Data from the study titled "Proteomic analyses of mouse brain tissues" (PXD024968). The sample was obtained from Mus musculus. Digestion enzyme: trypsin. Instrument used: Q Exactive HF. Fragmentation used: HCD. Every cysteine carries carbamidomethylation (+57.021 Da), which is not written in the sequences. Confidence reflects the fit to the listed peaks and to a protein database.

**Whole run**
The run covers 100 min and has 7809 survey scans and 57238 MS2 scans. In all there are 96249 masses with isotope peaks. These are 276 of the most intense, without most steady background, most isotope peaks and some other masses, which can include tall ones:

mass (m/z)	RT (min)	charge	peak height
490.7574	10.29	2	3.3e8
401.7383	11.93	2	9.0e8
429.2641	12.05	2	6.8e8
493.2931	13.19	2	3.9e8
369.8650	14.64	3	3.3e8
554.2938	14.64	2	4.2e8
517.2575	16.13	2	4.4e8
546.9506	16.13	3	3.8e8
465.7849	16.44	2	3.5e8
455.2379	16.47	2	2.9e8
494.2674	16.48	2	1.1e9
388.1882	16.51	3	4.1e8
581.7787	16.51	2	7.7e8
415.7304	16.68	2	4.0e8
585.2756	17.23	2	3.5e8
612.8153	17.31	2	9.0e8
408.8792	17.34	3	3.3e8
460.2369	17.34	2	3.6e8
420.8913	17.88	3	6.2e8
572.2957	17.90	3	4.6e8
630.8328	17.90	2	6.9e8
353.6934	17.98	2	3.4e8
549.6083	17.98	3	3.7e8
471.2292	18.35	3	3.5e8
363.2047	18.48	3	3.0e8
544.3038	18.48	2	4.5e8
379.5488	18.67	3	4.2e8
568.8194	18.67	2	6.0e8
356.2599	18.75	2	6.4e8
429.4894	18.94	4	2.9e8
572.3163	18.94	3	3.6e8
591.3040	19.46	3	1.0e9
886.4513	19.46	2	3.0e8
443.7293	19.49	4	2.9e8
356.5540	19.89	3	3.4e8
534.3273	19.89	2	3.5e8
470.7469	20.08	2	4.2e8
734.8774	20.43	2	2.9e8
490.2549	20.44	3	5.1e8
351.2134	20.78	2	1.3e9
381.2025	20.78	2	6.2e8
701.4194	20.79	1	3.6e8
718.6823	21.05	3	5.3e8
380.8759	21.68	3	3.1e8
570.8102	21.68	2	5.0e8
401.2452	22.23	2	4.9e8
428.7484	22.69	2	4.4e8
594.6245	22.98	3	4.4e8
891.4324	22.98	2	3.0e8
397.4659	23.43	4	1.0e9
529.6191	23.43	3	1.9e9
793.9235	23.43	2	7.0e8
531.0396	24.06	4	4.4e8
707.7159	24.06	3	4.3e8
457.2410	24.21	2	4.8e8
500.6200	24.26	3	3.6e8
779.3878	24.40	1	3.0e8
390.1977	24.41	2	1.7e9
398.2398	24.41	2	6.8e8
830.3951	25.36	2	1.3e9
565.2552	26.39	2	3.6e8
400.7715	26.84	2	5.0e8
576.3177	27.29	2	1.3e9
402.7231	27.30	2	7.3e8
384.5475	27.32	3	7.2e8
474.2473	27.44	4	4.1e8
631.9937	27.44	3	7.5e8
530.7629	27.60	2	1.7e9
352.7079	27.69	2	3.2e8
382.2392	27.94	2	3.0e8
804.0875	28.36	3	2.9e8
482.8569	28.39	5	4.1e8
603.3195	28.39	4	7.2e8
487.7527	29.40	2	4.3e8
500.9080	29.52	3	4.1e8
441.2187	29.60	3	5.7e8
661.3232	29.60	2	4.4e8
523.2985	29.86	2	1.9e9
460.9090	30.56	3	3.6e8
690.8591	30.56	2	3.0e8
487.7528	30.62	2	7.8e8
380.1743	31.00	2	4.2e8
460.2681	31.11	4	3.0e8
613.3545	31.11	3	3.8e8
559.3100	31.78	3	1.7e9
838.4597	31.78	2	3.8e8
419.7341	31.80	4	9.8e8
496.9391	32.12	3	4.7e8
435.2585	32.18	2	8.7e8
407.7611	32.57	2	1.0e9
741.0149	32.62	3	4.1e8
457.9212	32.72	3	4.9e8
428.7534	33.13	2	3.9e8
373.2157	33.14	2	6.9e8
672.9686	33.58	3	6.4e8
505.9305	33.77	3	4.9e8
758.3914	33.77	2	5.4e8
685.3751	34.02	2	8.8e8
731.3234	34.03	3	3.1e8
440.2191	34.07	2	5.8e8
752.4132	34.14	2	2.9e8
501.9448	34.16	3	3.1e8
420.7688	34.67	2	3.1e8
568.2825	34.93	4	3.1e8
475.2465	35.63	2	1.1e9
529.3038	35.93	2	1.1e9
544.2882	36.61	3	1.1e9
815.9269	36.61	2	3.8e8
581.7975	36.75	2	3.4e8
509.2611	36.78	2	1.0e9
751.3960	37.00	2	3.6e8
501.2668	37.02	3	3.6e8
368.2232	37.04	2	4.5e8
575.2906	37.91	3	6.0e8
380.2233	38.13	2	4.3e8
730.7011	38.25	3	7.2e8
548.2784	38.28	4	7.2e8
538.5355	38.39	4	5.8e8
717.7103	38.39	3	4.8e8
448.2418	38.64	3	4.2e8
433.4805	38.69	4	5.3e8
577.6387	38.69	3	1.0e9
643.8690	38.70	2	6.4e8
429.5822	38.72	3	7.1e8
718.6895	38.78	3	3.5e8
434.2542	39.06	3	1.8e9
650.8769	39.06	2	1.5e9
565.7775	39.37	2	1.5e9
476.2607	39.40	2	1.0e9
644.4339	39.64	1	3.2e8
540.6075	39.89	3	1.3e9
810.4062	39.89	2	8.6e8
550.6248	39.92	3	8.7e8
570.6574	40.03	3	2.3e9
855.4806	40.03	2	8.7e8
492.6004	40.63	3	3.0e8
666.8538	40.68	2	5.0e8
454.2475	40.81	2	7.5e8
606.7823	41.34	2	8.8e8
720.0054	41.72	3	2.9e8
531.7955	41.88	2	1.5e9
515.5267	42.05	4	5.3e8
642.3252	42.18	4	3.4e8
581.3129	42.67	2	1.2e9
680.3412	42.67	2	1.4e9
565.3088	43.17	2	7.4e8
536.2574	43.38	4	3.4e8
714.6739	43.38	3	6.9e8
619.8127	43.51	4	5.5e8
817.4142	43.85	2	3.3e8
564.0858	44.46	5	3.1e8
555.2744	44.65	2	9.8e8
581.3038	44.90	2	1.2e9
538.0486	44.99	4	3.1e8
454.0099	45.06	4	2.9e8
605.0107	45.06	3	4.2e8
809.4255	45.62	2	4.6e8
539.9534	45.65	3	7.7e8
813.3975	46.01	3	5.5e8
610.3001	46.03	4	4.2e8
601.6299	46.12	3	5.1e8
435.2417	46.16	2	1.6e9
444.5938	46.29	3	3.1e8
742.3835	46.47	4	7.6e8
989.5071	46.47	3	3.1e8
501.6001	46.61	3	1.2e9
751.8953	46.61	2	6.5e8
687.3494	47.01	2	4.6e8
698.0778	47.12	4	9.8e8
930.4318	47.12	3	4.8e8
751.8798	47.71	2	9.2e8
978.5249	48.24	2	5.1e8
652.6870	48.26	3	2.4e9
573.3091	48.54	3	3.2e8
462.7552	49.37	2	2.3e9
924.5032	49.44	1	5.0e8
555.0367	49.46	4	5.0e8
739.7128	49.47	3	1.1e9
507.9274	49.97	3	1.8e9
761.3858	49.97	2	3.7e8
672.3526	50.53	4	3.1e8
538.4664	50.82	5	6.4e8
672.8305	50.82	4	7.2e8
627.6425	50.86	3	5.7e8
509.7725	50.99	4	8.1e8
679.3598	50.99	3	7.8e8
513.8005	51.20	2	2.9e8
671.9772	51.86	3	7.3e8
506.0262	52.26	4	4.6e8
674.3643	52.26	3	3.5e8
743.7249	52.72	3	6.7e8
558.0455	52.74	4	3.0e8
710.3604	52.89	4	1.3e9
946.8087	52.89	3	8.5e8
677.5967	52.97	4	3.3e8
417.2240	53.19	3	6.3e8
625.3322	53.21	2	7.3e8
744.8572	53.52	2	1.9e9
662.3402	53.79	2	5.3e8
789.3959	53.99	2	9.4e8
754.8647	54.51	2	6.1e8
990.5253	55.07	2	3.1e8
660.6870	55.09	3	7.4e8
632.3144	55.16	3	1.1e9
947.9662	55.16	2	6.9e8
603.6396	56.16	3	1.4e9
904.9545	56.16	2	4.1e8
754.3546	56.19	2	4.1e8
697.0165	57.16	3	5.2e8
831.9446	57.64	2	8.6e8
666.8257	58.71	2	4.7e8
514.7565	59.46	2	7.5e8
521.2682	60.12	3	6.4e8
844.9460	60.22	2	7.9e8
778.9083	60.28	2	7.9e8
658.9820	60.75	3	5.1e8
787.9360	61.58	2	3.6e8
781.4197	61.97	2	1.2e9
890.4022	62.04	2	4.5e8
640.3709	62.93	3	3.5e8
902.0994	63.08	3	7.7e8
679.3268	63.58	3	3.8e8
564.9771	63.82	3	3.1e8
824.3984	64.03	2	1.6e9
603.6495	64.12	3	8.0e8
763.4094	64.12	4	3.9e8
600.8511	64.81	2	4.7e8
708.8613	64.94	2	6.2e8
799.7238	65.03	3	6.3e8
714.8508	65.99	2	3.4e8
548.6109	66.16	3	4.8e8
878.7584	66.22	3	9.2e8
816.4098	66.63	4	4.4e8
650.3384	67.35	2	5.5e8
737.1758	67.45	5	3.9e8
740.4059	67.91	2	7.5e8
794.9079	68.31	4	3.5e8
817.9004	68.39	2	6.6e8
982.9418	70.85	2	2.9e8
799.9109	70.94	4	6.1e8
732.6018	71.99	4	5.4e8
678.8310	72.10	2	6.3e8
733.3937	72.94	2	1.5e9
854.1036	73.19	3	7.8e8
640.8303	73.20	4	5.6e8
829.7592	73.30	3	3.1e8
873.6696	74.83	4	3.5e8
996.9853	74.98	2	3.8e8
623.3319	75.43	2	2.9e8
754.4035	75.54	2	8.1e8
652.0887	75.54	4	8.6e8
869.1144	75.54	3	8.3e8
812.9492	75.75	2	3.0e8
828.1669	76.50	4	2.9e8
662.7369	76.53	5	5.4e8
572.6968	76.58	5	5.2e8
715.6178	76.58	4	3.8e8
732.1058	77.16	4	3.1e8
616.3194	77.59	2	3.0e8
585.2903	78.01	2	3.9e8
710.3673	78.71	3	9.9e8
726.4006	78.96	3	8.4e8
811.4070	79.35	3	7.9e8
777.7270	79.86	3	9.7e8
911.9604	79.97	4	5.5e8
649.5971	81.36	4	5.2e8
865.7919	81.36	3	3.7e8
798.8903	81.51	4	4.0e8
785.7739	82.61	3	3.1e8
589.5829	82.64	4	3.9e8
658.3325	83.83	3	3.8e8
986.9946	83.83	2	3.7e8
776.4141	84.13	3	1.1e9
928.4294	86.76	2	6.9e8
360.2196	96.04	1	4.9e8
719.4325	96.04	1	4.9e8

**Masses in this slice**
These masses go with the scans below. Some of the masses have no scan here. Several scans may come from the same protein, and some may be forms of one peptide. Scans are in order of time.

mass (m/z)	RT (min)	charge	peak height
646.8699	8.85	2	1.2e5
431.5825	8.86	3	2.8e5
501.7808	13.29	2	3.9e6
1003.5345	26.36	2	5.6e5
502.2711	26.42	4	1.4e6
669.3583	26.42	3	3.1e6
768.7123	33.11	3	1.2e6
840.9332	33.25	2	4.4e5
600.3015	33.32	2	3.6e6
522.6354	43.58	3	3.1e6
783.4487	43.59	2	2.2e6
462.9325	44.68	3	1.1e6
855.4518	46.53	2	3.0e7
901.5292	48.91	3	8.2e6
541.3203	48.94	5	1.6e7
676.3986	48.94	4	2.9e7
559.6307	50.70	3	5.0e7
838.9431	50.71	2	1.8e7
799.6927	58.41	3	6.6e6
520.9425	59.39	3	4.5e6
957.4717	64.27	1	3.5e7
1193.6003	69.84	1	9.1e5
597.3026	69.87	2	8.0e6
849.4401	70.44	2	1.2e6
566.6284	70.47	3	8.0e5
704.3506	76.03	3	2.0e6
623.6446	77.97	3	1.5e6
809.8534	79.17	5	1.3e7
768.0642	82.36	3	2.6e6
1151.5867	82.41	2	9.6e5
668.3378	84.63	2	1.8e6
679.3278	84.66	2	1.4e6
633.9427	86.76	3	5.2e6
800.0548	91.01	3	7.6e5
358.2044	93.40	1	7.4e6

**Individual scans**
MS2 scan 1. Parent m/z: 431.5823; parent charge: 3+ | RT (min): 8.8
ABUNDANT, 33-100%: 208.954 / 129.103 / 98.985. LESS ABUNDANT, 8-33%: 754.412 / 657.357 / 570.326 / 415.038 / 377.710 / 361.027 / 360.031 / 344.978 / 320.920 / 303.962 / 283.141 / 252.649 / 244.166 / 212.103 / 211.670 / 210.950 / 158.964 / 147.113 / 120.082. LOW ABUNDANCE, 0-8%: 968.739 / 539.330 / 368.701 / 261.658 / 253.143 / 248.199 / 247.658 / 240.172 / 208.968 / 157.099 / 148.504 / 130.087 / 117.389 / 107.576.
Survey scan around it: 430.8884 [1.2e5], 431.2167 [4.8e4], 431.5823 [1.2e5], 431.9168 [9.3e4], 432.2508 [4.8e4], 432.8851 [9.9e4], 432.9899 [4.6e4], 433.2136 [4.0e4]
Proposed peptides:
  KKPNAPSGPATPK: almost certain
Source protein: Caveolae-associated protein 1 (Cavin1, Q3U4N4)
Labelled peaks:
ion	m/z
b2²⁺	129.10
y1-NH3	130.09
y1	147.11
b2-NH3	240.17
y2	244.17
b5-NH3²⁺	261.66
int(PNA)	283.14
y8-H2O²⁺	368.70
y8²⁺	377.71
b5	539.33
y6	570.33
y7	657.36
y8	754.41

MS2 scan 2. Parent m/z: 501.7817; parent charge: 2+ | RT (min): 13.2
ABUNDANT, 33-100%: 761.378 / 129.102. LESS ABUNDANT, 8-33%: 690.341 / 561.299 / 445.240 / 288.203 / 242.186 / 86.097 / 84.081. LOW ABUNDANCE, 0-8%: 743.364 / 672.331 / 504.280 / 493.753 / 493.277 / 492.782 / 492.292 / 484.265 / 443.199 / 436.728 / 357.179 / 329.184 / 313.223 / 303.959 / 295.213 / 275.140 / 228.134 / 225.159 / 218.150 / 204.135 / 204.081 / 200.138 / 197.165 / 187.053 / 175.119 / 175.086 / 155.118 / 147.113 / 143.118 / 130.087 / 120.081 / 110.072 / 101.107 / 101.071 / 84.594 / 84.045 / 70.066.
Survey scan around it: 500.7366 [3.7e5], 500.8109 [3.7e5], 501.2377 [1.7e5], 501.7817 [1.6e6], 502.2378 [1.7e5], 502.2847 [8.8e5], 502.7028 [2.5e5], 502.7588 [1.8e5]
Proposed peptides:
  LKAEGSEIR: almost certain
Source protein: Protein disulfide-isomerase (P4hb, P09103)
Labelled peaks:
ion	m/z
imm E-H2O	84.05
imm K-NH3	84.08
imm L/I	86.10
imm K	101.11
y1	175.12
int(KA)	200.14
b2-NH3	225.16
b2	242.19
y2	288.20
b3-H2O	295.21
b3	313.22
int(KAE)	329.18
y8-NH3²⁺	436.73
y8²⁺	445.24
precursor-H2O²⁺	492.78
y4	504.28
y5	561.30
y6-H2O	672.33
y6	690.34
y7-H2O	743.36
y7	761.38

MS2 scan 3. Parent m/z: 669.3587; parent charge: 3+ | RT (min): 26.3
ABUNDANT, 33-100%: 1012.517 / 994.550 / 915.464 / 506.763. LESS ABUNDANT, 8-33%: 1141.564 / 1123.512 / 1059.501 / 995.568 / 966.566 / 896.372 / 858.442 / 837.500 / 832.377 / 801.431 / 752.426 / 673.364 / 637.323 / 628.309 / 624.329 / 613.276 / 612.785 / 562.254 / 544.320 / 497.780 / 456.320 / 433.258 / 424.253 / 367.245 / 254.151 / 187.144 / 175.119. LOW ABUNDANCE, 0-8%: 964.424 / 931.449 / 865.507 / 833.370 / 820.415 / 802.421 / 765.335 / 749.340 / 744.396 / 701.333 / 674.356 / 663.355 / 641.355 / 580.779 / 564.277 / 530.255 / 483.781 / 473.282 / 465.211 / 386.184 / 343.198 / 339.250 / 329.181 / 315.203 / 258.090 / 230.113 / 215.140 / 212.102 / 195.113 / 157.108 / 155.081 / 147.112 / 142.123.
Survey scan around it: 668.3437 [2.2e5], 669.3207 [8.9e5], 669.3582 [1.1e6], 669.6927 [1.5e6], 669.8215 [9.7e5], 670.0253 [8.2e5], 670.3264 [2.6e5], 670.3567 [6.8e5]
Proposed peptides:
  RPIPCKLEPGGGAEAQAVR: almost certain
Source protein: Filamin-C (Flnc, Q8VHX6)
Labelled peaks:
ion	m/z
int(PG)	155.08
y1-H2O	157.11
y1	175.12
int(PGG)	212.10
int(PC)	258.09
a3	339.25
b3	367.25
int(PCK)	386.18
b7-H2O²⁺	424.25
b7²⁺	433.26
y4	473.28
b8²⁺	497.78
y11²⁺	506.76
y5	544.32
b5	624.33
int(PCKLE)	628.31
precursor-H2O³⁺	663.36
y6	673.36
y7	744.40
b6	752.43
y16²⁺	820.42
y9	858.44
b7	865.51
y10	915.46
b8	994.55
y11	1012.52
y12	1141.56
Likely interfering peptide: LTGAVMHYGNM[+15.9949]K/2 at m/z 669.32, with y1 147.11, b2 215.14, b4 343.20, y4 465.21, y6 765.34, y7 896.37

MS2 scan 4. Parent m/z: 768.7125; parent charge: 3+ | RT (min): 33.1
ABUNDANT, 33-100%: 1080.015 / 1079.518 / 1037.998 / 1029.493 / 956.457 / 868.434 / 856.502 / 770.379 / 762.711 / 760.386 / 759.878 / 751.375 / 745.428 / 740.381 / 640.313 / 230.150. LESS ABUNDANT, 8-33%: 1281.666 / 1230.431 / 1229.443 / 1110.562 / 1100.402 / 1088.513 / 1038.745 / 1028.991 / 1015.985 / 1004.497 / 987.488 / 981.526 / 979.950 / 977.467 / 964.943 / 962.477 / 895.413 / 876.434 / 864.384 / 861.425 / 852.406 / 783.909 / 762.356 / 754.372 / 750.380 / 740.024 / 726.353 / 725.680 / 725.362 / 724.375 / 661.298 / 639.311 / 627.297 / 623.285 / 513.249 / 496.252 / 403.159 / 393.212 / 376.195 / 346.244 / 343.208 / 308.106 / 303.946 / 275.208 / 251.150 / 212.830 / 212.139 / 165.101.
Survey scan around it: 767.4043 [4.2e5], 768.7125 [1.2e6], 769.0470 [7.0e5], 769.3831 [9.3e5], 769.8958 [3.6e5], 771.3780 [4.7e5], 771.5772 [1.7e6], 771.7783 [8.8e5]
Proposed peptides:
  KGDRSPEPGQTWTHEVFSSR with an M+3 precursor: more likely than not
Source protein: AHNAK nucleoprotein (Ahnak, E9Q616), if the peptide is right
Labelled peaks:
ion	m/z
y4	496.25
y6	724.38
b7	770.38
y7	861.43
y8	962.48

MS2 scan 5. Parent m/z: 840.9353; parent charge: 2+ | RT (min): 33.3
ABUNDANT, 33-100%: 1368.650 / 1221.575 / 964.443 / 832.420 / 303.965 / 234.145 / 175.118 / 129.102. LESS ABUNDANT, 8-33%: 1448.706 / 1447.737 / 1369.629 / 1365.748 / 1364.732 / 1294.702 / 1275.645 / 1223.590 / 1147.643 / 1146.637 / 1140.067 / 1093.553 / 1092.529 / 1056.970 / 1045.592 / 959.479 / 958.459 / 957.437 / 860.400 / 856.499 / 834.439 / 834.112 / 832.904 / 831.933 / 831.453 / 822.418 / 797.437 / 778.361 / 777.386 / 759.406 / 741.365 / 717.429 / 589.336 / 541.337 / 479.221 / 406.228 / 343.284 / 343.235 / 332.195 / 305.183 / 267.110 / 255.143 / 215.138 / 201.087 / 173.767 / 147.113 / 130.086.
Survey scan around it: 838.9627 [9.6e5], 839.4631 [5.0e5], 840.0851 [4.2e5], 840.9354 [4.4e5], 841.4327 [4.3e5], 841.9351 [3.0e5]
Proposed peptides:
  KALFEKWEQDTASK: almost certain
Source protein: Smoothelin-like protein 2 (Smtnl2, Q8CI12)
Labelled peaks:
ion	m/z
y1-H2O	129.10
y1-NH3	130.09
y1	147.11
y2	234.15
y3	305.18
int(ALF)	332.20
y4	406.23
b5	589.34
b6	717.43
y12²⁺	741.37
y7	778.36
precursor-H2O²⁺	831.93
precursor-NH3²⁺	832.42
y8	964.44
y9	1092.53
y10	1221.58
b10	1275.65
y11	1368.65
b12	1447.74

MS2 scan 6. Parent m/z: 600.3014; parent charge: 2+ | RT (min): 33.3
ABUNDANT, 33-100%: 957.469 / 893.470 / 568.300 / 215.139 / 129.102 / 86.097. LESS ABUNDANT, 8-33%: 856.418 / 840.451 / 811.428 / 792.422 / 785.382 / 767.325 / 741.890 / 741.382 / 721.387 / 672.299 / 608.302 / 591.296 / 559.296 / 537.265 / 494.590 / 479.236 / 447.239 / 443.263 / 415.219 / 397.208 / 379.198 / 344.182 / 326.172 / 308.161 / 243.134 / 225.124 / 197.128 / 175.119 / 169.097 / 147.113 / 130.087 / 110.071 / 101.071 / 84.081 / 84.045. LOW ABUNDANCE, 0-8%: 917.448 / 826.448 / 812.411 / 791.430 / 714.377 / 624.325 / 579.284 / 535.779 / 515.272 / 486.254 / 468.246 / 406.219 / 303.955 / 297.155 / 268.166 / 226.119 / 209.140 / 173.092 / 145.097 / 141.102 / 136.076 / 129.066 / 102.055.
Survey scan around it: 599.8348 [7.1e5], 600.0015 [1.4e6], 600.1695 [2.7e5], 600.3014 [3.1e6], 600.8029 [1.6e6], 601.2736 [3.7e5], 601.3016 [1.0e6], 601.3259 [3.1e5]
Proposed peptides:
  TLAESMGIEVK, carrying a sodium ion in place of a proton (+21.982 Da) at an undetermined site: less likely
Source protein: Tyrosine aminotransferase (Tat, Q8QZR1), if the peptide is right
Labelled peaks:
ion	m/z
imm E-H2O	84.05
imm K-NH3	84.08
imm L/I	86.10
imm E	102.06
y1-H2O	129.10
y1-NH3	130.09
y1	147.11
b2-H2O	197.13
b2	215.14
b3-H2O	268.17
y3-H2O	379.20
y3	397.21
b4	415.22
precursor-H2O²⁺	591.30
b7-H2O	672.30
y7	785.38

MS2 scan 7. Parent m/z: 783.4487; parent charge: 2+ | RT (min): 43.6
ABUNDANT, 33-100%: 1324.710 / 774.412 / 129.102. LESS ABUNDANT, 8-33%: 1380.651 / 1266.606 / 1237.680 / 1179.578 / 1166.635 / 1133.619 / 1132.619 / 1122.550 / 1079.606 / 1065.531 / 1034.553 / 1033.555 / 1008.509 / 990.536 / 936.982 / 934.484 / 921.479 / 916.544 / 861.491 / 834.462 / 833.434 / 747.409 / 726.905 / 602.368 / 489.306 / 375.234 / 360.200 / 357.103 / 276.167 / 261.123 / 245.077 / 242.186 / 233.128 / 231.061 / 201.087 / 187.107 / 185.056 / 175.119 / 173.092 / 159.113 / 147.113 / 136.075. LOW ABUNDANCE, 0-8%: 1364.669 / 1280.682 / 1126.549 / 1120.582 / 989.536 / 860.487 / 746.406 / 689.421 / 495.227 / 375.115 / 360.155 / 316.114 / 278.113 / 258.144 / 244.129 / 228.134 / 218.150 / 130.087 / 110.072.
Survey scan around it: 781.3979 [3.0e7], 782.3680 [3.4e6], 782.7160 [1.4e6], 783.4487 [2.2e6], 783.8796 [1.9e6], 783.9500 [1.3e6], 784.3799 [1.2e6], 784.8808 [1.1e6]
Proposed peptides:
  IKSASYNLSLTLQK: almost certain
Source protein: LIM domain-binding protein 3 (Ldb3, Q9JKS4)
Labelled peaks:
ion	m/z
y1-H2O	129.10
y1-NH3	130.09
imm Y	136.08
y1	147.11
b2	242.19
y2-NH3	258.14
y4	489.31
y6	689.42
y13²⁺	726.91
y8	916.54
y9	1079.61
y10	1166.64
y11	1237.68
y12	1324.71
Likely interfering peptide: SVGGSGGGSFGDNLVTR/2 at m/z 783.88, with y1 175.12, b2 187.11, b3 244.13, y2 276.17, y3 375.23, y7 774.41, y8 921.48, y9 1008.51, y10 1065.53, y11 1122.55, y12 1179.58, y13 1266.61, y15 1380.65

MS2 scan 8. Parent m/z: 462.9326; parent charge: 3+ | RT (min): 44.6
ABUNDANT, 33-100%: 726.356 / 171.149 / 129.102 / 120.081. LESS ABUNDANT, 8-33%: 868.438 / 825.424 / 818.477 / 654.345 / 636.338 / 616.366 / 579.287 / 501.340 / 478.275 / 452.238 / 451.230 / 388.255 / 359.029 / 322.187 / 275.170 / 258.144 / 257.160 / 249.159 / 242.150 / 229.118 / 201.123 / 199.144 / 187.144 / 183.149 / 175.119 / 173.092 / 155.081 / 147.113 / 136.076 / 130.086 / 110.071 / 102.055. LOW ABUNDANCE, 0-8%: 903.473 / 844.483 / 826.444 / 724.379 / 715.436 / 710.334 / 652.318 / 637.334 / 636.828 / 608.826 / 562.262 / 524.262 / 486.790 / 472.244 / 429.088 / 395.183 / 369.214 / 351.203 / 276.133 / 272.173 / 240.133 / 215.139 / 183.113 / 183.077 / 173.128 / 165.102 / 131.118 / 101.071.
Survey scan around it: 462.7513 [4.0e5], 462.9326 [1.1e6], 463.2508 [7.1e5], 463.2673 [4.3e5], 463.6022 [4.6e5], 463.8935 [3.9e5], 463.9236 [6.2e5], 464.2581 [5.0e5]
Proposed peptides:
  EATLKEVDILQK: almost certain
Source protein: Phosphorylase b kinase gamma catalytic chain, skeletal muscle/heart isoform (Phkg1, P07934)
Labelled peaks:
ion	m/z
imm Q	101.07
a1	102.06
y1-H2O	129.10
y1-NH3	130.09
y1	147.11
a2	173.09
b2-H2O	183.08
y2-H2O	257.16
y2-NH3	258.14
y2	275.17
y3	388.26
y8-NH3²⁺	478.28
y8²⁺	486.79
y4	501.34
y5	616.37
b6-H2O	654.35
y6	715.44
y7	844.48
b8-H2O	868.44

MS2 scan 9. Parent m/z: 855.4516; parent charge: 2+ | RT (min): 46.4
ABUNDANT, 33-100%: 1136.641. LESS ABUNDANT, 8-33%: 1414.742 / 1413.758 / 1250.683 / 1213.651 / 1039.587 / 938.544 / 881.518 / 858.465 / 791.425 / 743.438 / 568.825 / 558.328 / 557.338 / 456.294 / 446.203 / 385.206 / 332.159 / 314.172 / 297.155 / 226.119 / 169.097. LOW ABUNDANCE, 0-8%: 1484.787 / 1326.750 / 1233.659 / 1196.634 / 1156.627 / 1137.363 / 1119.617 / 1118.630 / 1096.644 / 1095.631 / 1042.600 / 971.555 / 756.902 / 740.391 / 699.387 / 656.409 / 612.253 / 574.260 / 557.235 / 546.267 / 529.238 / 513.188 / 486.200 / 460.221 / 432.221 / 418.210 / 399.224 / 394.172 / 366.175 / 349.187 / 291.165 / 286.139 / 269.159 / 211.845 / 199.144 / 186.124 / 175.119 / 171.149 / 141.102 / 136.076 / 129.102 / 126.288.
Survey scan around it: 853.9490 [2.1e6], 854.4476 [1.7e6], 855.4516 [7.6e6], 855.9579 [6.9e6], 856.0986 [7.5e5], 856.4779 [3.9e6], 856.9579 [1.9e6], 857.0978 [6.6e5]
Proposed peptides:
  GAPAYNPTGPQVTPLAR: almost certain
Source protein: LIM domain-binding protein 3 (Ldb3, Q9JKS4)
Labelled peaks:
ion	m/z
imm Y	136.08
int(AP-CO)	141.10
int(AP)	169.10
y1	175.12
b3	226.12
a4	269.16
b4	297.16
int(PAY)	332.16
a5	432.22
int(PAYN)	446.20
y4	456.29
b5	460.22
a6	546.27
b6-NH3	557.24
y5	557.34
y11²⁺	568.83
b6	574.26
y6	656.41
y15²⁺	791.43
y8	881.52
y9	938.54
y10	1039.59
y11-H2O	1118.63
y11-NH3	1119.62
y11	1136.64
y12-NH3	1233.66
y12	1250.68
y13	1413.76
y14	1484.79

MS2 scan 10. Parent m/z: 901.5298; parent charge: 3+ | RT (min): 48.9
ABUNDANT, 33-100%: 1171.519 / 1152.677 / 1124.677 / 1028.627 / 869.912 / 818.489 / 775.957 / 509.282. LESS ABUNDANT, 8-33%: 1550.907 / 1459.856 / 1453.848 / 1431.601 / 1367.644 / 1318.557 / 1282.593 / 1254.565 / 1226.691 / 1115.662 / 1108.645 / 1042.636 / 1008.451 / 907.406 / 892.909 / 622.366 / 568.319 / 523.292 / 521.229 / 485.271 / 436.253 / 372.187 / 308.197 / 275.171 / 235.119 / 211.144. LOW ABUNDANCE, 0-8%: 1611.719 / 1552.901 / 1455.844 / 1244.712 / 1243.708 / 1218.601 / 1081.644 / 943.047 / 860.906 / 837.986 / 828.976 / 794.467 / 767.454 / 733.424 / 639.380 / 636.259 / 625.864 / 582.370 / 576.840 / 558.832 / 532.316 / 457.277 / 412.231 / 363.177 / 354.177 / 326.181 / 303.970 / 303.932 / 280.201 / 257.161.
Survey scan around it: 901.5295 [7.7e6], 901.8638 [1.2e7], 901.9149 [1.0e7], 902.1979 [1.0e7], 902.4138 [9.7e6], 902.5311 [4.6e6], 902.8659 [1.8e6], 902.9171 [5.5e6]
Proposed peptides:
  SKRPIPISTTAPPIQSPLPVIPHQK: almost certain
Source protein: LIM domain-binding protein 3 (Ldb3, Q9JKS4)
Labelled peaks:
ion	m/z
int(PI)	211.14
int(PH)	235.12
y2	275.17
int(PIP)	308.20
int(PHQ)	363.18
y3	412.23
int(PPIQ)	436.25
y4	509.28
b10-H2O²⁺	532.32
b11-NH3²⁺	568.32
b11²⁺	576.84
b5	582.37
y5	622.37
y14-NH3²⁺	767.45
y14²⁺	775.96
b15²⁺	794.47
y7	818.49
b16-H2O²⁺	828.98
b16²⁺	837.99
b18²⁺	943.05
y9	1028.63
b10	1081.64
y21-H2O²⁺	1108.65
y10	1115.66
a11	1124.68
b11	1152.68
y11-NH3	1226.69
y11	1243.71
y11 iso1	1244.71
y13	1453.85
b14	1459.86
y14	1550.91
Likely interfering peptide: KGADIM[+15.9949]YTGTLDCWR/2 at m/z 901.91, with b3 257.16, b4 372.19, b5 485.27, y3 521.23, y4 636.26, y7 907.41, y8 1008.45, y9 1171.52, b12 1282.59, y10 1318.56

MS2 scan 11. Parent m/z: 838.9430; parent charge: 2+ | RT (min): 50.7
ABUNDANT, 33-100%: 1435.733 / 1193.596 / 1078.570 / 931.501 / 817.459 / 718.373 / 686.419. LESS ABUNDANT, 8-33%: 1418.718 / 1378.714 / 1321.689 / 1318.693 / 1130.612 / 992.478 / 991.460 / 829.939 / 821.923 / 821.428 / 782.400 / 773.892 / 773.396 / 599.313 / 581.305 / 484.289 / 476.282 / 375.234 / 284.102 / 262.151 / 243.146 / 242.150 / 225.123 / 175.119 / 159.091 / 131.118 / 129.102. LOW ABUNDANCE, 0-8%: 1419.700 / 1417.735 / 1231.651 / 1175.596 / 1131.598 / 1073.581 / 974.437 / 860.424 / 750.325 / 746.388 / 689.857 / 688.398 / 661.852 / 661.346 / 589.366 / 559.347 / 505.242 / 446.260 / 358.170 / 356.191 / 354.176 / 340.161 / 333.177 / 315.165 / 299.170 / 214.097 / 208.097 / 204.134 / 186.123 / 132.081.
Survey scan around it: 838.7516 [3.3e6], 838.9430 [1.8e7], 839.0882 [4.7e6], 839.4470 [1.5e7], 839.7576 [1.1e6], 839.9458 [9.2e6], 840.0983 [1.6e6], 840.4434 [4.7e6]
Proposed peptides:
  LQGGKDFNMPLTISR: almost certain
Source protein: LIM domain-binding protein 3 (Ldb3, Q9JKS4)
Labelled peaks:
ion	m/z
y1	175.12
int(GK)	186.12
b2-NH3	225.12
b2	242.15
int(GGK)	243.15
y2	262.15
b3	299.17
b4	356.19
int(GGKD)	358.17
y3	375.23
y4	476.28
b5	484.29
int(KDFN)	505.24
b6-H2O	581.31
y5	589.37
b6	599.31
y11²⁺	661.35
y11²⁺ iso1	661.85
y6	686.42
y12²⁺	689.86
y13²⁺	718.37
b7	746.39
y14-H2O²⁺	773.40
y14-NH3²⁺	773.89
y14²⁺	782.40
y7	817.46
precursor-H2O²⁺	829.94
b8	860.42
y8	931.50
b9-NH3	974.44
b9	991.46
y9	1078.57
y10-H2O	1175.60
y10	1193.60
y11	1321.69
y12	1378.71
y13-H2O	1417.74
y13-NH3	1418.72
y13	1435.73
Likely interfering peptide: WNTEDKVSHVSTGGGASLELLEGK/3 at m/z 838.75, with y2 204.13, y3 333.18, y4 446.26, y5 559.35, y11 1073.58, y13 1231.65

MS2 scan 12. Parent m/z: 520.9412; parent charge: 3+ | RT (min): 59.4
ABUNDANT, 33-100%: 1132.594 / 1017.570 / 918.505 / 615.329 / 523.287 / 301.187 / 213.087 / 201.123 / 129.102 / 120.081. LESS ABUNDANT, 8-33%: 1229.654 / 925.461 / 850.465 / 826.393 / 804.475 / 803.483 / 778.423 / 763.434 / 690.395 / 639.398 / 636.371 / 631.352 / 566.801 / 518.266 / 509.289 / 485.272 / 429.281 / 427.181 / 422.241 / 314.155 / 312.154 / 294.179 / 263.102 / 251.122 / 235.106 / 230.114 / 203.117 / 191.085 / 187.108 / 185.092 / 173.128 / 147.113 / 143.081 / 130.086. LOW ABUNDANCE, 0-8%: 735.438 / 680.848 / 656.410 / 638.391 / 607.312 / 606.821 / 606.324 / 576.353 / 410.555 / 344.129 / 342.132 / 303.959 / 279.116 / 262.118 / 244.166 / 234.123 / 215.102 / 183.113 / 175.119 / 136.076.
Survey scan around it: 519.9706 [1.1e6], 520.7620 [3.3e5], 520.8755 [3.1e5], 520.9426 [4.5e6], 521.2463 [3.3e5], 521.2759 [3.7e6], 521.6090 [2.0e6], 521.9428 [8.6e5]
Proposed peptides:
  ISMPDVDLNFKGPK: highly likely
Source protein: AHNAK nucleoprotein (Ahnak, E9Q616)
Labelled peaks:
ion	m/z
imm F	120.08
y1-H2O	129.10
y1-NH3	130.09
y1	147.11
a2	173.13
b2-H2O	183.11
int(PD-CO)	185.09
int(DV-CO)	187.11
b2	201.12
int(PD)	213.09
int(DV)	215.10
int(NF-CO)	234.12
y2	244.17
int(NF)	262.12
y3	301.19
int(PDV)	312.15
b3-H2O	314.16
int(MPD)	344.13
y11³⁺	410.56
int(PDVD)	427.18
y4	429.28
y9²⁺	509.29
y10²⁺	566.80
y5	576.35
y11-H2O²⁺	606.32
y11-NH3²⁺	606.82
y11²⁺	615.33
y12²⁺	680.85
y6	690.40
y7	803.48
y8	918.51
y9	1017.57
y10	1132.59
y11	1229.65
Likely interfering peptide: LKGADPEDVITGAFK/3 at m/z 520.95, with y2 294.18, y4 422.24, b5 485.27, y5 523.29, y6 636.37, y7 735.44, b8 826.39, y8 850.47, b9 925.46

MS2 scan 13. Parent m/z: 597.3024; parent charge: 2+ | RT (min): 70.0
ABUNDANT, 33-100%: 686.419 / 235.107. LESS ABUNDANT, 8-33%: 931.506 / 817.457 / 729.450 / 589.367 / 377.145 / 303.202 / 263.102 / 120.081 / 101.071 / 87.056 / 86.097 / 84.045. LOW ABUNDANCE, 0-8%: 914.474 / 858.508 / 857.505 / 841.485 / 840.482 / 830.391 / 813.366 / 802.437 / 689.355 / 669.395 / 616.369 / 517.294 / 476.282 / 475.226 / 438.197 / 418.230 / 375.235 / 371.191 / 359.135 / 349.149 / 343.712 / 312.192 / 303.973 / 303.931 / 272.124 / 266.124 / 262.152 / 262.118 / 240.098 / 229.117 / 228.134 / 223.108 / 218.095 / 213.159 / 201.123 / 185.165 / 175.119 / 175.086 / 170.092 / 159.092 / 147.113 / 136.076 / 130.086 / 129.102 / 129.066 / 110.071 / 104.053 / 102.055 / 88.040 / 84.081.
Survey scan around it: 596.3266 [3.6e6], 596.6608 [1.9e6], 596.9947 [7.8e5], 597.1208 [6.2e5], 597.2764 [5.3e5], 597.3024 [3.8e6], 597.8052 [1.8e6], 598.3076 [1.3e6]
Relative to scan 11, the neutral mass is about 483.28 Da lighter. The peaks in common include that scan's y1, y2, y3, y4, y5, y6, y7 and y8. Shifted by that mass: that scan's b7 to 263.10 (b2 here), b8 to 377.15 (b3 here).
Proposed peptides:
  DFNMPLTISR: almost certain
Source protein: LIM domain-binding protein 3 (Ldb3, Q9JKS4)
Labelled peaks:
ion	m/z
imm L/I	86.10
imm N	87.06
a1	88.04
imm M	104.05
imm F	120.08
y1	175.12
int(IS)	201.12
a2	235.11
int(FN)	262.12
y2	262.15
b2	263.10
int(PLT)	312.19
y6²⁺	343.71
a3	349.15
b3-H2O	359.14
y3	375.24
b3	377.15
y4	476.28
y5	589.37
y6-NH3	669.40
y6	686.42
y7	817.46
y8-NH3	914.47
y8	931.51

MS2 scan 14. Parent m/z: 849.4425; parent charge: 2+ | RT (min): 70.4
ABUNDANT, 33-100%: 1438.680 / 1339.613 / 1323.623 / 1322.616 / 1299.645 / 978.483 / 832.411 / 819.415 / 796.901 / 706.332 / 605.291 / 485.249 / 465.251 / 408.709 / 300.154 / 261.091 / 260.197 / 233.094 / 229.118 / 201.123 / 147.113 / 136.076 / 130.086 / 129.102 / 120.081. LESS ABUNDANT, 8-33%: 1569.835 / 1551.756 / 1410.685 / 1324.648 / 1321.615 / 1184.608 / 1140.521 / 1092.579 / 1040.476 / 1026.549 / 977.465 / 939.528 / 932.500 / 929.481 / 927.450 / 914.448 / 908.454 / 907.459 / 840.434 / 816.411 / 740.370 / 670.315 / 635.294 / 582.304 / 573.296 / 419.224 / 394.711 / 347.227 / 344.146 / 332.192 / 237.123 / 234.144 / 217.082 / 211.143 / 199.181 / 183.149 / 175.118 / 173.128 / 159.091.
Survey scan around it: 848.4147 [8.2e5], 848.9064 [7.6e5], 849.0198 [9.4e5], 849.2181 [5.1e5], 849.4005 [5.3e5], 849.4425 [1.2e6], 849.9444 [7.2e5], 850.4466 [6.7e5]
Proposed peptides: unknown

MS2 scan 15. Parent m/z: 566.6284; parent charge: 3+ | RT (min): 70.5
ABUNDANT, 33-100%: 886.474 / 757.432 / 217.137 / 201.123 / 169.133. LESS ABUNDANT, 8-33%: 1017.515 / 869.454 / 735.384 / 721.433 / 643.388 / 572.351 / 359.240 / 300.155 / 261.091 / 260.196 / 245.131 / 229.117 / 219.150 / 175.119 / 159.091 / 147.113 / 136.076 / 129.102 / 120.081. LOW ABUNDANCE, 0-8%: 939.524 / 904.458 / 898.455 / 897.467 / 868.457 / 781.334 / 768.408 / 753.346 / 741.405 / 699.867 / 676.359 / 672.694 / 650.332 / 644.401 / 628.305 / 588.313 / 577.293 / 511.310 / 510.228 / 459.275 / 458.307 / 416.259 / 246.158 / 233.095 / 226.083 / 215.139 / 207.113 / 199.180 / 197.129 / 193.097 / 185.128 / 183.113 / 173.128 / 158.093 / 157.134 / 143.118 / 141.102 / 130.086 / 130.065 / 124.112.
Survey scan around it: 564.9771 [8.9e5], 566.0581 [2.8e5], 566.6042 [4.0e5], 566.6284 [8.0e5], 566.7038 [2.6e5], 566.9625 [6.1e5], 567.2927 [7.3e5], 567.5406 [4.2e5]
Proposed peptides:
  DLAVDSASPVYQAVIK + a sodium ion in place of a proton (+21.982 Da) (site open): about even
Source protein: LIM domain-binding protein 3 (Ldb3, Q9JKS4), if the peptide is right
Labelled peaks:
ion	m/z
y1-H2O	129.10
y1-NH3	130.09
imm Y	136.08
y1	147.11
a2	201.12
b2	229.12
y2	260.20
b3	300.16
y8²⁺	459.28
y12²⁺	650.33
y13²⁺	699.87
y14²⁺	735.38
b8	781.33

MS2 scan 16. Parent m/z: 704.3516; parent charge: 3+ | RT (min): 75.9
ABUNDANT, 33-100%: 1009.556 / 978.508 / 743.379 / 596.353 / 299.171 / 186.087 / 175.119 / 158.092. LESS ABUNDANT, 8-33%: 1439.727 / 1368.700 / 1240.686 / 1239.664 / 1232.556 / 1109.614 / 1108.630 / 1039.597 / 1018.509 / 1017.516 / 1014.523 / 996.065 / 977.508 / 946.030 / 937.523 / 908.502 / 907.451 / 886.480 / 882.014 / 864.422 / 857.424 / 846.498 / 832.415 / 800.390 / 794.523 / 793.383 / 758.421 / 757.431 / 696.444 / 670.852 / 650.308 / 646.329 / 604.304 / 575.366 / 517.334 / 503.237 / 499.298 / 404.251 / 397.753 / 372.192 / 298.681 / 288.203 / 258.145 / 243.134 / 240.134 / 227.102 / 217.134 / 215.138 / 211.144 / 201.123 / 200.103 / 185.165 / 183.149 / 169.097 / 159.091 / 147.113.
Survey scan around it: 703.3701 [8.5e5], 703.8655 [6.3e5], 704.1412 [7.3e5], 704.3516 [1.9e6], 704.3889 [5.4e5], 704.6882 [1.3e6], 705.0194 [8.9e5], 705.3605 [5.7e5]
Proposed peptides:
  NAIVNCAEMVTYDIIKEK: highly likely
Source protein: Putative mitochondrial transporter UCP3 (Ucp3, P56501)
Labelled peaks:
ion	m/z
y1	147.11
a2	158.09
b2	186.09
y2-H2O	258.15
b3	299.17
y3	404.25
y4	517.33
y13²⁺	800.39
y7	908.50
y8	1009.56
y9	1108.63
y10	1239.66
y11	1368.70

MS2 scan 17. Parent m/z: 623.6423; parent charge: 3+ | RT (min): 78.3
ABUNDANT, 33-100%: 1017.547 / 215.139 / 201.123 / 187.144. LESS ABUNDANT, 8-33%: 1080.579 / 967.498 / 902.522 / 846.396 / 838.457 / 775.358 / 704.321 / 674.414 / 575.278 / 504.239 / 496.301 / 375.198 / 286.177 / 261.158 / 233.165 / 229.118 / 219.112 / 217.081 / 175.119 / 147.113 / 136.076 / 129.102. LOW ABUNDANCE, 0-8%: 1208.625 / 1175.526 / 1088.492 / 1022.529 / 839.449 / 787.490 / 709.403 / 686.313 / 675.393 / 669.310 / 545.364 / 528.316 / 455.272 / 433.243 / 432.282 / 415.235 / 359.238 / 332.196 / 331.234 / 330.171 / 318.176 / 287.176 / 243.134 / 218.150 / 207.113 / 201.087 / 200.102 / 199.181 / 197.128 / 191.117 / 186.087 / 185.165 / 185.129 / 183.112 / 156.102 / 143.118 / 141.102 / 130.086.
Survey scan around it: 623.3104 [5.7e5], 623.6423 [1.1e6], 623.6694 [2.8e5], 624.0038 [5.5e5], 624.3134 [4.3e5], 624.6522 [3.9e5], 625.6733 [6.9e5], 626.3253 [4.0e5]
Proposed peptides: unknown

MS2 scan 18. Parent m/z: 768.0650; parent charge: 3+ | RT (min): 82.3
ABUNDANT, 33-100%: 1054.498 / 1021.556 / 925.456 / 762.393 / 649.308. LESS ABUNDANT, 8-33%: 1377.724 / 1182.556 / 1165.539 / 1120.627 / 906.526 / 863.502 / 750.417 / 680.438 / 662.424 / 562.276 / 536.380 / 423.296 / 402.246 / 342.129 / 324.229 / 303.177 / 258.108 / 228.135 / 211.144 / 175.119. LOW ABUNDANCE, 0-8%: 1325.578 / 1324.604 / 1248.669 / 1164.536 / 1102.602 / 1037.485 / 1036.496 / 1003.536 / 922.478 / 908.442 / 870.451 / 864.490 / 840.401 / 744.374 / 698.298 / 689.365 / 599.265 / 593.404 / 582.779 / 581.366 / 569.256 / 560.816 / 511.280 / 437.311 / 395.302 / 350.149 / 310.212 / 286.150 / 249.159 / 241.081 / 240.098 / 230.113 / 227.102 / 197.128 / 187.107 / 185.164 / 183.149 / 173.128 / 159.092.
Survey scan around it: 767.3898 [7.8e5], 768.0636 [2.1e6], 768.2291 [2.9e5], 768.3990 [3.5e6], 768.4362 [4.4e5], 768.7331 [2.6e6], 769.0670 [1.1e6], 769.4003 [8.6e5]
Proposed peptides:
  VPLILGSPEDVQEYLSCVQR: highly likely
Source protein: Fructose-1,6-bisphosphatase isozyme 2 (Fbp2, P70695)
Labelled peaks:
ion	m/z
y1	175.12
int(PL-CO)	183.15
b2	197.13
int(PL)	211.14
int(PE)	227.10
int(VQ)	228.14
int(QE-CO)	230.11
int(QE-H2O)	240.10
int(QE)	258.11
y2-NH3	286.15
y2	303.18
b3	310.21
int(PLI)	324.23
int(PED)	342.13
a4	395.30
y3	402.25
b4	423.30
int(PLIL)	437.31
b5	536.38
y4	562.28
int(PEDVQ)	569.26
int(PLILGS)	581.37
y9-H2O²⁺	582.78
b6	593.40
y5	649.31
b7-H2O	662.42
b7	680.44
int(PEDVQE)	698.30
y6	762.39
b9	906.53
y7	925.46
b10-H2O	1003.54
b10	1021.56
y8-H2O	1036.50
y8	1054.50
b11	1120.63
y9-H2O	1164.54
y9-NH3	1165.54
y9	1182.56
b13	1377.72

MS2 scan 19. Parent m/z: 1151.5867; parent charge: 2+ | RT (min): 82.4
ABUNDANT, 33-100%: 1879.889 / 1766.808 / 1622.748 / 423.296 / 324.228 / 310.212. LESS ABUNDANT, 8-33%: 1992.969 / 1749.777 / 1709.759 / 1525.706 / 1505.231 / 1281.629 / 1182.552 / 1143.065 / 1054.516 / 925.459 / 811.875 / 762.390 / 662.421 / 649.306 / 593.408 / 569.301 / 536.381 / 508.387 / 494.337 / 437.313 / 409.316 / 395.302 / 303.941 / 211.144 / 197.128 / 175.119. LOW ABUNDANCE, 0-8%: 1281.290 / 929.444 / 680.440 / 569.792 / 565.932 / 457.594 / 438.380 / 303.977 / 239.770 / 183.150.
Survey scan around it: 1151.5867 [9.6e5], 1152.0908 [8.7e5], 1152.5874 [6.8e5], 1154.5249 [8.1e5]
Same neutral mass as scan 18, at another charge and at about the same time. Shared peaks include scan 18's b6, b7, y1, y5, y6, y7, y8 and y9.
Proposed peptides:
  VPLILGSPEDVQEYLSCVQR: almost certain
Source protein: Fructose-1,6-bisphosphatase isozyme 2 (Fbp2, P70695)
Labelled peaks:
ion	m/z
y1	175.12
int(PL-CO)	183.15
b2	197.13
int(PL)	211.14
b3	310.21
int(PLI)	324.23
a4	395.30
b4	423.30
int(PLIL)	437.31
int(PLILG)	494.34
a5	508.39
b5	536.38
b6	593.41
y5	649.31
b7-H2O	662.42
b7	680.44
y6	762.39
y13²⁺	811.88
y7	925.46
y8	1054.52
precursor-NH3²⁺	1143.07
y9	1182.55
y10	1281.63
y12	1525.71
y13	1622.75
y14	1709.76
y15-NH3	1749.78
y15	1766.81
y16	1879.89
y17	1992.97

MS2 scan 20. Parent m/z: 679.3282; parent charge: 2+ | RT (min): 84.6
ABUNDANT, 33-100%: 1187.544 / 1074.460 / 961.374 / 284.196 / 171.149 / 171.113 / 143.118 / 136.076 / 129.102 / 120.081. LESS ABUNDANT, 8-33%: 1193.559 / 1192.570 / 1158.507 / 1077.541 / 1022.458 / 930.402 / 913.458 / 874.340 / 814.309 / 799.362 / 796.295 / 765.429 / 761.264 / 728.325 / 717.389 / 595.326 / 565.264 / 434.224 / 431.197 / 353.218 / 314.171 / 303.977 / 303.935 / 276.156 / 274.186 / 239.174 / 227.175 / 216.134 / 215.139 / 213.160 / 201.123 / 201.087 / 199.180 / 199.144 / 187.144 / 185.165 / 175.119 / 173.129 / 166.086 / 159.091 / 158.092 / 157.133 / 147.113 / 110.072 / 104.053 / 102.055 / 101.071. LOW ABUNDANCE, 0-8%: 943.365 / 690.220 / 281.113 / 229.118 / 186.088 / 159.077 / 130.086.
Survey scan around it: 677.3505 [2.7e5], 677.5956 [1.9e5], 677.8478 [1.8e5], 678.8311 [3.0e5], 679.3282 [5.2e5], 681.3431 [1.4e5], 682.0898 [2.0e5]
Proposed peptides:
  AVLLSLAEEEDF with a sodium ion in place of a proton (+21.982 Da); the site is not settled: highly likely
Source protein: Phosphorylase b kinase gamma catalytic chain, skeletal muscle/heart isoform (Phkg1, P07934)
Labelled peaks:
ion	m/z
imm E	102.06
imm F	120.08
a2	143.12
y1	166.09
b2	171.11
int(LS-CO)	173.13
int(VL-CO)	185.17
int(LL-CO)	199.18
int(AE)	201.09
int(LS)	201.12
int(VL)	213.16
int(LL)	227.18
y2	281.11
b3	284.20
int(LAE)	314.17
y5	690.22
y6	761.26
y7	874.34
y8-H2O	943.37
y8	961.37
y9	1074.46
b10	1077.54
y10	1187.54
b11	1192.57

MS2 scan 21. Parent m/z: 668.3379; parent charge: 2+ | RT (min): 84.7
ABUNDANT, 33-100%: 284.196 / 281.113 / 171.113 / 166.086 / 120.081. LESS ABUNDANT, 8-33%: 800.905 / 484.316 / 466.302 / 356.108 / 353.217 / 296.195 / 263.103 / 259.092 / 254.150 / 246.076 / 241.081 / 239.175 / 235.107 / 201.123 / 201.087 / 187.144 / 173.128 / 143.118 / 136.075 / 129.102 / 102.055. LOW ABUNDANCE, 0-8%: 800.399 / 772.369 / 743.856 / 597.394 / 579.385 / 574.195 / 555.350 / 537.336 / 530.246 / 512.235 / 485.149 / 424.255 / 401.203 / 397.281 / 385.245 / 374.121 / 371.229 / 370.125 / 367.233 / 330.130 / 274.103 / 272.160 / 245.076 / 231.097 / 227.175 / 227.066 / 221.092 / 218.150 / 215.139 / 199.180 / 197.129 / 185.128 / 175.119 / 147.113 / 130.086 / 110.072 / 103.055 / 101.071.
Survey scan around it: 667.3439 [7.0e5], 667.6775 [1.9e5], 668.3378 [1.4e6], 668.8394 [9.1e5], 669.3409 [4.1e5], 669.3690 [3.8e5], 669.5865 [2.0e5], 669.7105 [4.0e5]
Compared with scan 20, this peptide measures about 21.98 Da lighter. Shared peaks include scan 20's b2, b3, y1 and y2.
Proposed peptides:
  AVLLSLAEEEDF: almost certain
Source protein: Phosphorylase b kinase gamma catalytic chain, skeletal muscle/heart isoform (Phkg1, P07934)
Labelled peaks:
ion	m/z
imm E	102.06
imm F	120.08
a2	143.12
y1	166.09
b2	171.11
int(LS-CO)	173.13
int(LA)	185.13
int(LL-CO)	199.18
int(AE)	201.09
int(LS)	201.12
int(ED-H2O)	227.07
int(LL)	227.18
int(EE-CO)	231.10
int(EE-H2O)	241.08
int(ED)	245.08
int(SLA-H2O)	254.15
int(EE)	259.09
y2-H2O	263.10
int(SLA)	272.16
y2	281.11
b3	284.20
int(AEE)	330.13
int(EED-H2O)	356.11
int(EED)	374.12
int(LSLA)	385.25
b4	397.28
int(SLAE)	401.20
b5-H2O	466.30
b5	484.32
b6-H2O	579.39
b6	597.39

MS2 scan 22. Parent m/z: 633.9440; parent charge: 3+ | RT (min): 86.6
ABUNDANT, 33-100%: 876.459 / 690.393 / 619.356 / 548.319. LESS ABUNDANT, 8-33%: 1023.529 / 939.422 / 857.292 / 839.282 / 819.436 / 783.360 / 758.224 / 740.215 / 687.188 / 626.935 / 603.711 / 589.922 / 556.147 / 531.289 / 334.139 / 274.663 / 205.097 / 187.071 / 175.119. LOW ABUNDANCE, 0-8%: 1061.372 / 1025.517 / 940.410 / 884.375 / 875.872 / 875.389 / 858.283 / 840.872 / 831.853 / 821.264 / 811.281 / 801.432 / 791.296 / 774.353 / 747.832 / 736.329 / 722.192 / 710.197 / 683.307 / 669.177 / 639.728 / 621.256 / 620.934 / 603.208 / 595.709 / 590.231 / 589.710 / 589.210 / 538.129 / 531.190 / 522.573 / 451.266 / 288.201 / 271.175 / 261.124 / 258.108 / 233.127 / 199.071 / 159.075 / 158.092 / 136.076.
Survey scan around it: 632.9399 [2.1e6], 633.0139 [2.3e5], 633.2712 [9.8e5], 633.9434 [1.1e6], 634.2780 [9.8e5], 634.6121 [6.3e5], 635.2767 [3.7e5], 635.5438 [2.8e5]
Proposed peptides: no confident match

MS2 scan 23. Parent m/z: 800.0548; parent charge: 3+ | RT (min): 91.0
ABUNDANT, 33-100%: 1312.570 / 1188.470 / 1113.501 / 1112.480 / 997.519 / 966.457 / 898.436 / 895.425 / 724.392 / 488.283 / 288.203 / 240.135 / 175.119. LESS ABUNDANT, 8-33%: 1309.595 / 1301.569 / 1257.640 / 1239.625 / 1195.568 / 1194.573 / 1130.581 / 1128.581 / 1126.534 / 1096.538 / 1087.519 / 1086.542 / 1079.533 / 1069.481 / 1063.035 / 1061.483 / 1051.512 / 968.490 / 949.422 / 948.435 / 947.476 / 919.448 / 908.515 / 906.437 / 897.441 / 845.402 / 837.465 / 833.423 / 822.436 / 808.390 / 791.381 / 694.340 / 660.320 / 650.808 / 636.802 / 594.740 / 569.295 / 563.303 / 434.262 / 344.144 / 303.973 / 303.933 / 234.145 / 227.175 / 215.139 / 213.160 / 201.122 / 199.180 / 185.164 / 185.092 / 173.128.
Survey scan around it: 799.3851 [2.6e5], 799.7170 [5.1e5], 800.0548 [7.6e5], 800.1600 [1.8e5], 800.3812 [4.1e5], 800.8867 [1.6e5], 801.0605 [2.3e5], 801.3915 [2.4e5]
Proposed peptides: no confident match

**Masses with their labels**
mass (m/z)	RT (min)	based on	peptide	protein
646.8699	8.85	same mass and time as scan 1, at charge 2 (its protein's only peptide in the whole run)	KKPNAPSGPATPK	Cavin1 (rests on one peptide)
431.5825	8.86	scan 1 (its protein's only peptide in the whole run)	KKPNAPSGPATPK	Cavin1 (rests on one peptide)
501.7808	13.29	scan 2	LKAEGSEIR	P4hb
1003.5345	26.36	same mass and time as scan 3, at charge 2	RPIPCKLEPGGGAEAQAVR	Flnc
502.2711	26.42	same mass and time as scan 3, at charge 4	RPIPCKLEPGGGAEAQAVR	Flnc
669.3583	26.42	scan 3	RPIPCKLEPGGGAEAQAVR	Flnc
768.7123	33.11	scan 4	KGDRSPEPGQTWTHEVFSSR with an M+3 precursor (uncertain)	Ahnak, if the peptide is right
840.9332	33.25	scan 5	KALFEKWEQDTASK	Smtnl2
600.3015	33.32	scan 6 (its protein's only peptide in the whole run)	TLAESMGIEVK + a sodium ion in place of a proton (+21.982 Da) (site open) (only a guess)	Tat, if the peptide is right (rests on one peptide)
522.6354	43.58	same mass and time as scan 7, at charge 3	IKSASYNLSLTLQK	Ldb3
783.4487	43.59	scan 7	IKSASYNLSLTLQK	Ldb3
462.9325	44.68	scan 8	EATLKEVDILQK	Phkg1
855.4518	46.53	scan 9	GAPAYNPTGPQVTPLAR	Ldb3
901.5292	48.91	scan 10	SKRPIPISTTAPPIQSPLPVIPHQK	Ldb3
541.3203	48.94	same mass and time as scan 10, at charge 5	SKRPIPISTTAPPIQSPLPVIPHQK	Ldb3
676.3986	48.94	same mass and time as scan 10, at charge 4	SKRPIPISTTAPPIQSPLPVIPHQK	Ldb3
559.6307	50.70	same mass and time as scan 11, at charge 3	LQGGKDFNMPLTISR	Ldb3
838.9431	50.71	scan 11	LQGGKDFNMPLTISR	Ldb3
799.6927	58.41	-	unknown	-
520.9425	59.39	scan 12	ISMPDVDLNFKGPK	Ahnak
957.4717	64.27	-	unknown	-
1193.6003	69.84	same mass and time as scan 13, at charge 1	DFNMPLTISR	Ldb3
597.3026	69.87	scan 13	DFNMPLTISR	Ldb3
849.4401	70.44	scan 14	unknown	-
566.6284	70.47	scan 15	DLAVDSASPVYQAVIK, carrying a sodium ion in place of a proton (+21.982 Da) at an undetermined site (only a guess)	Ldb3, if the peptide is right
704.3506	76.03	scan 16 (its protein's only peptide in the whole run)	NAIVNCAEMVTYDIIKEK	Ucp3 (rests on one peptide)
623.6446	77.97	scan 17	unknown	-
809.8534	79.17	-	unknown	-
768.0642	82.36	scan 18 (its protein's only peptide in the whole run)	VPLILGSPEDVQEYLSCVQR	Fbp2 (rests on one peptide)
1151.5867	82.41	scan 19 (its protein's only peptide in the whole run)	VPLILGSPEDVQEYLSCVQR	Fbp2 (rests on one peptide)
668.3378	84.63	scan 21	AVLLSLAEEEDF	Phkg1
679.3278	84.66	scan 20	AVLLSLAEEEDF and a sodium ion in place of a proton (+21.982 Da), position not fixed by the fragments	Phkg1
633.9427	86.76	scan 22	unknown	-
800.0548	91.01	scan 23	unknown	-
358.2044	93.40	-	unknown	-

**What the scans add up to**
- Scans 7, 9, 10, 11 and 13: 5 peptides of LIM domain-binding protein 3 (Ldb3, Q9JKS4). These scans cover residues 17-31, 69-107 and 513-529 of its 723 residues. Scan 15 may belong here too.
- Scans 8, 20 and 21: 2 peptides of Phosphorylase b kinase gamma catalytic chain, skeletal muscle/heart isoform (Phkg1, P07934). These scans cover residues 69-80 and 377-388 of its 388 residues.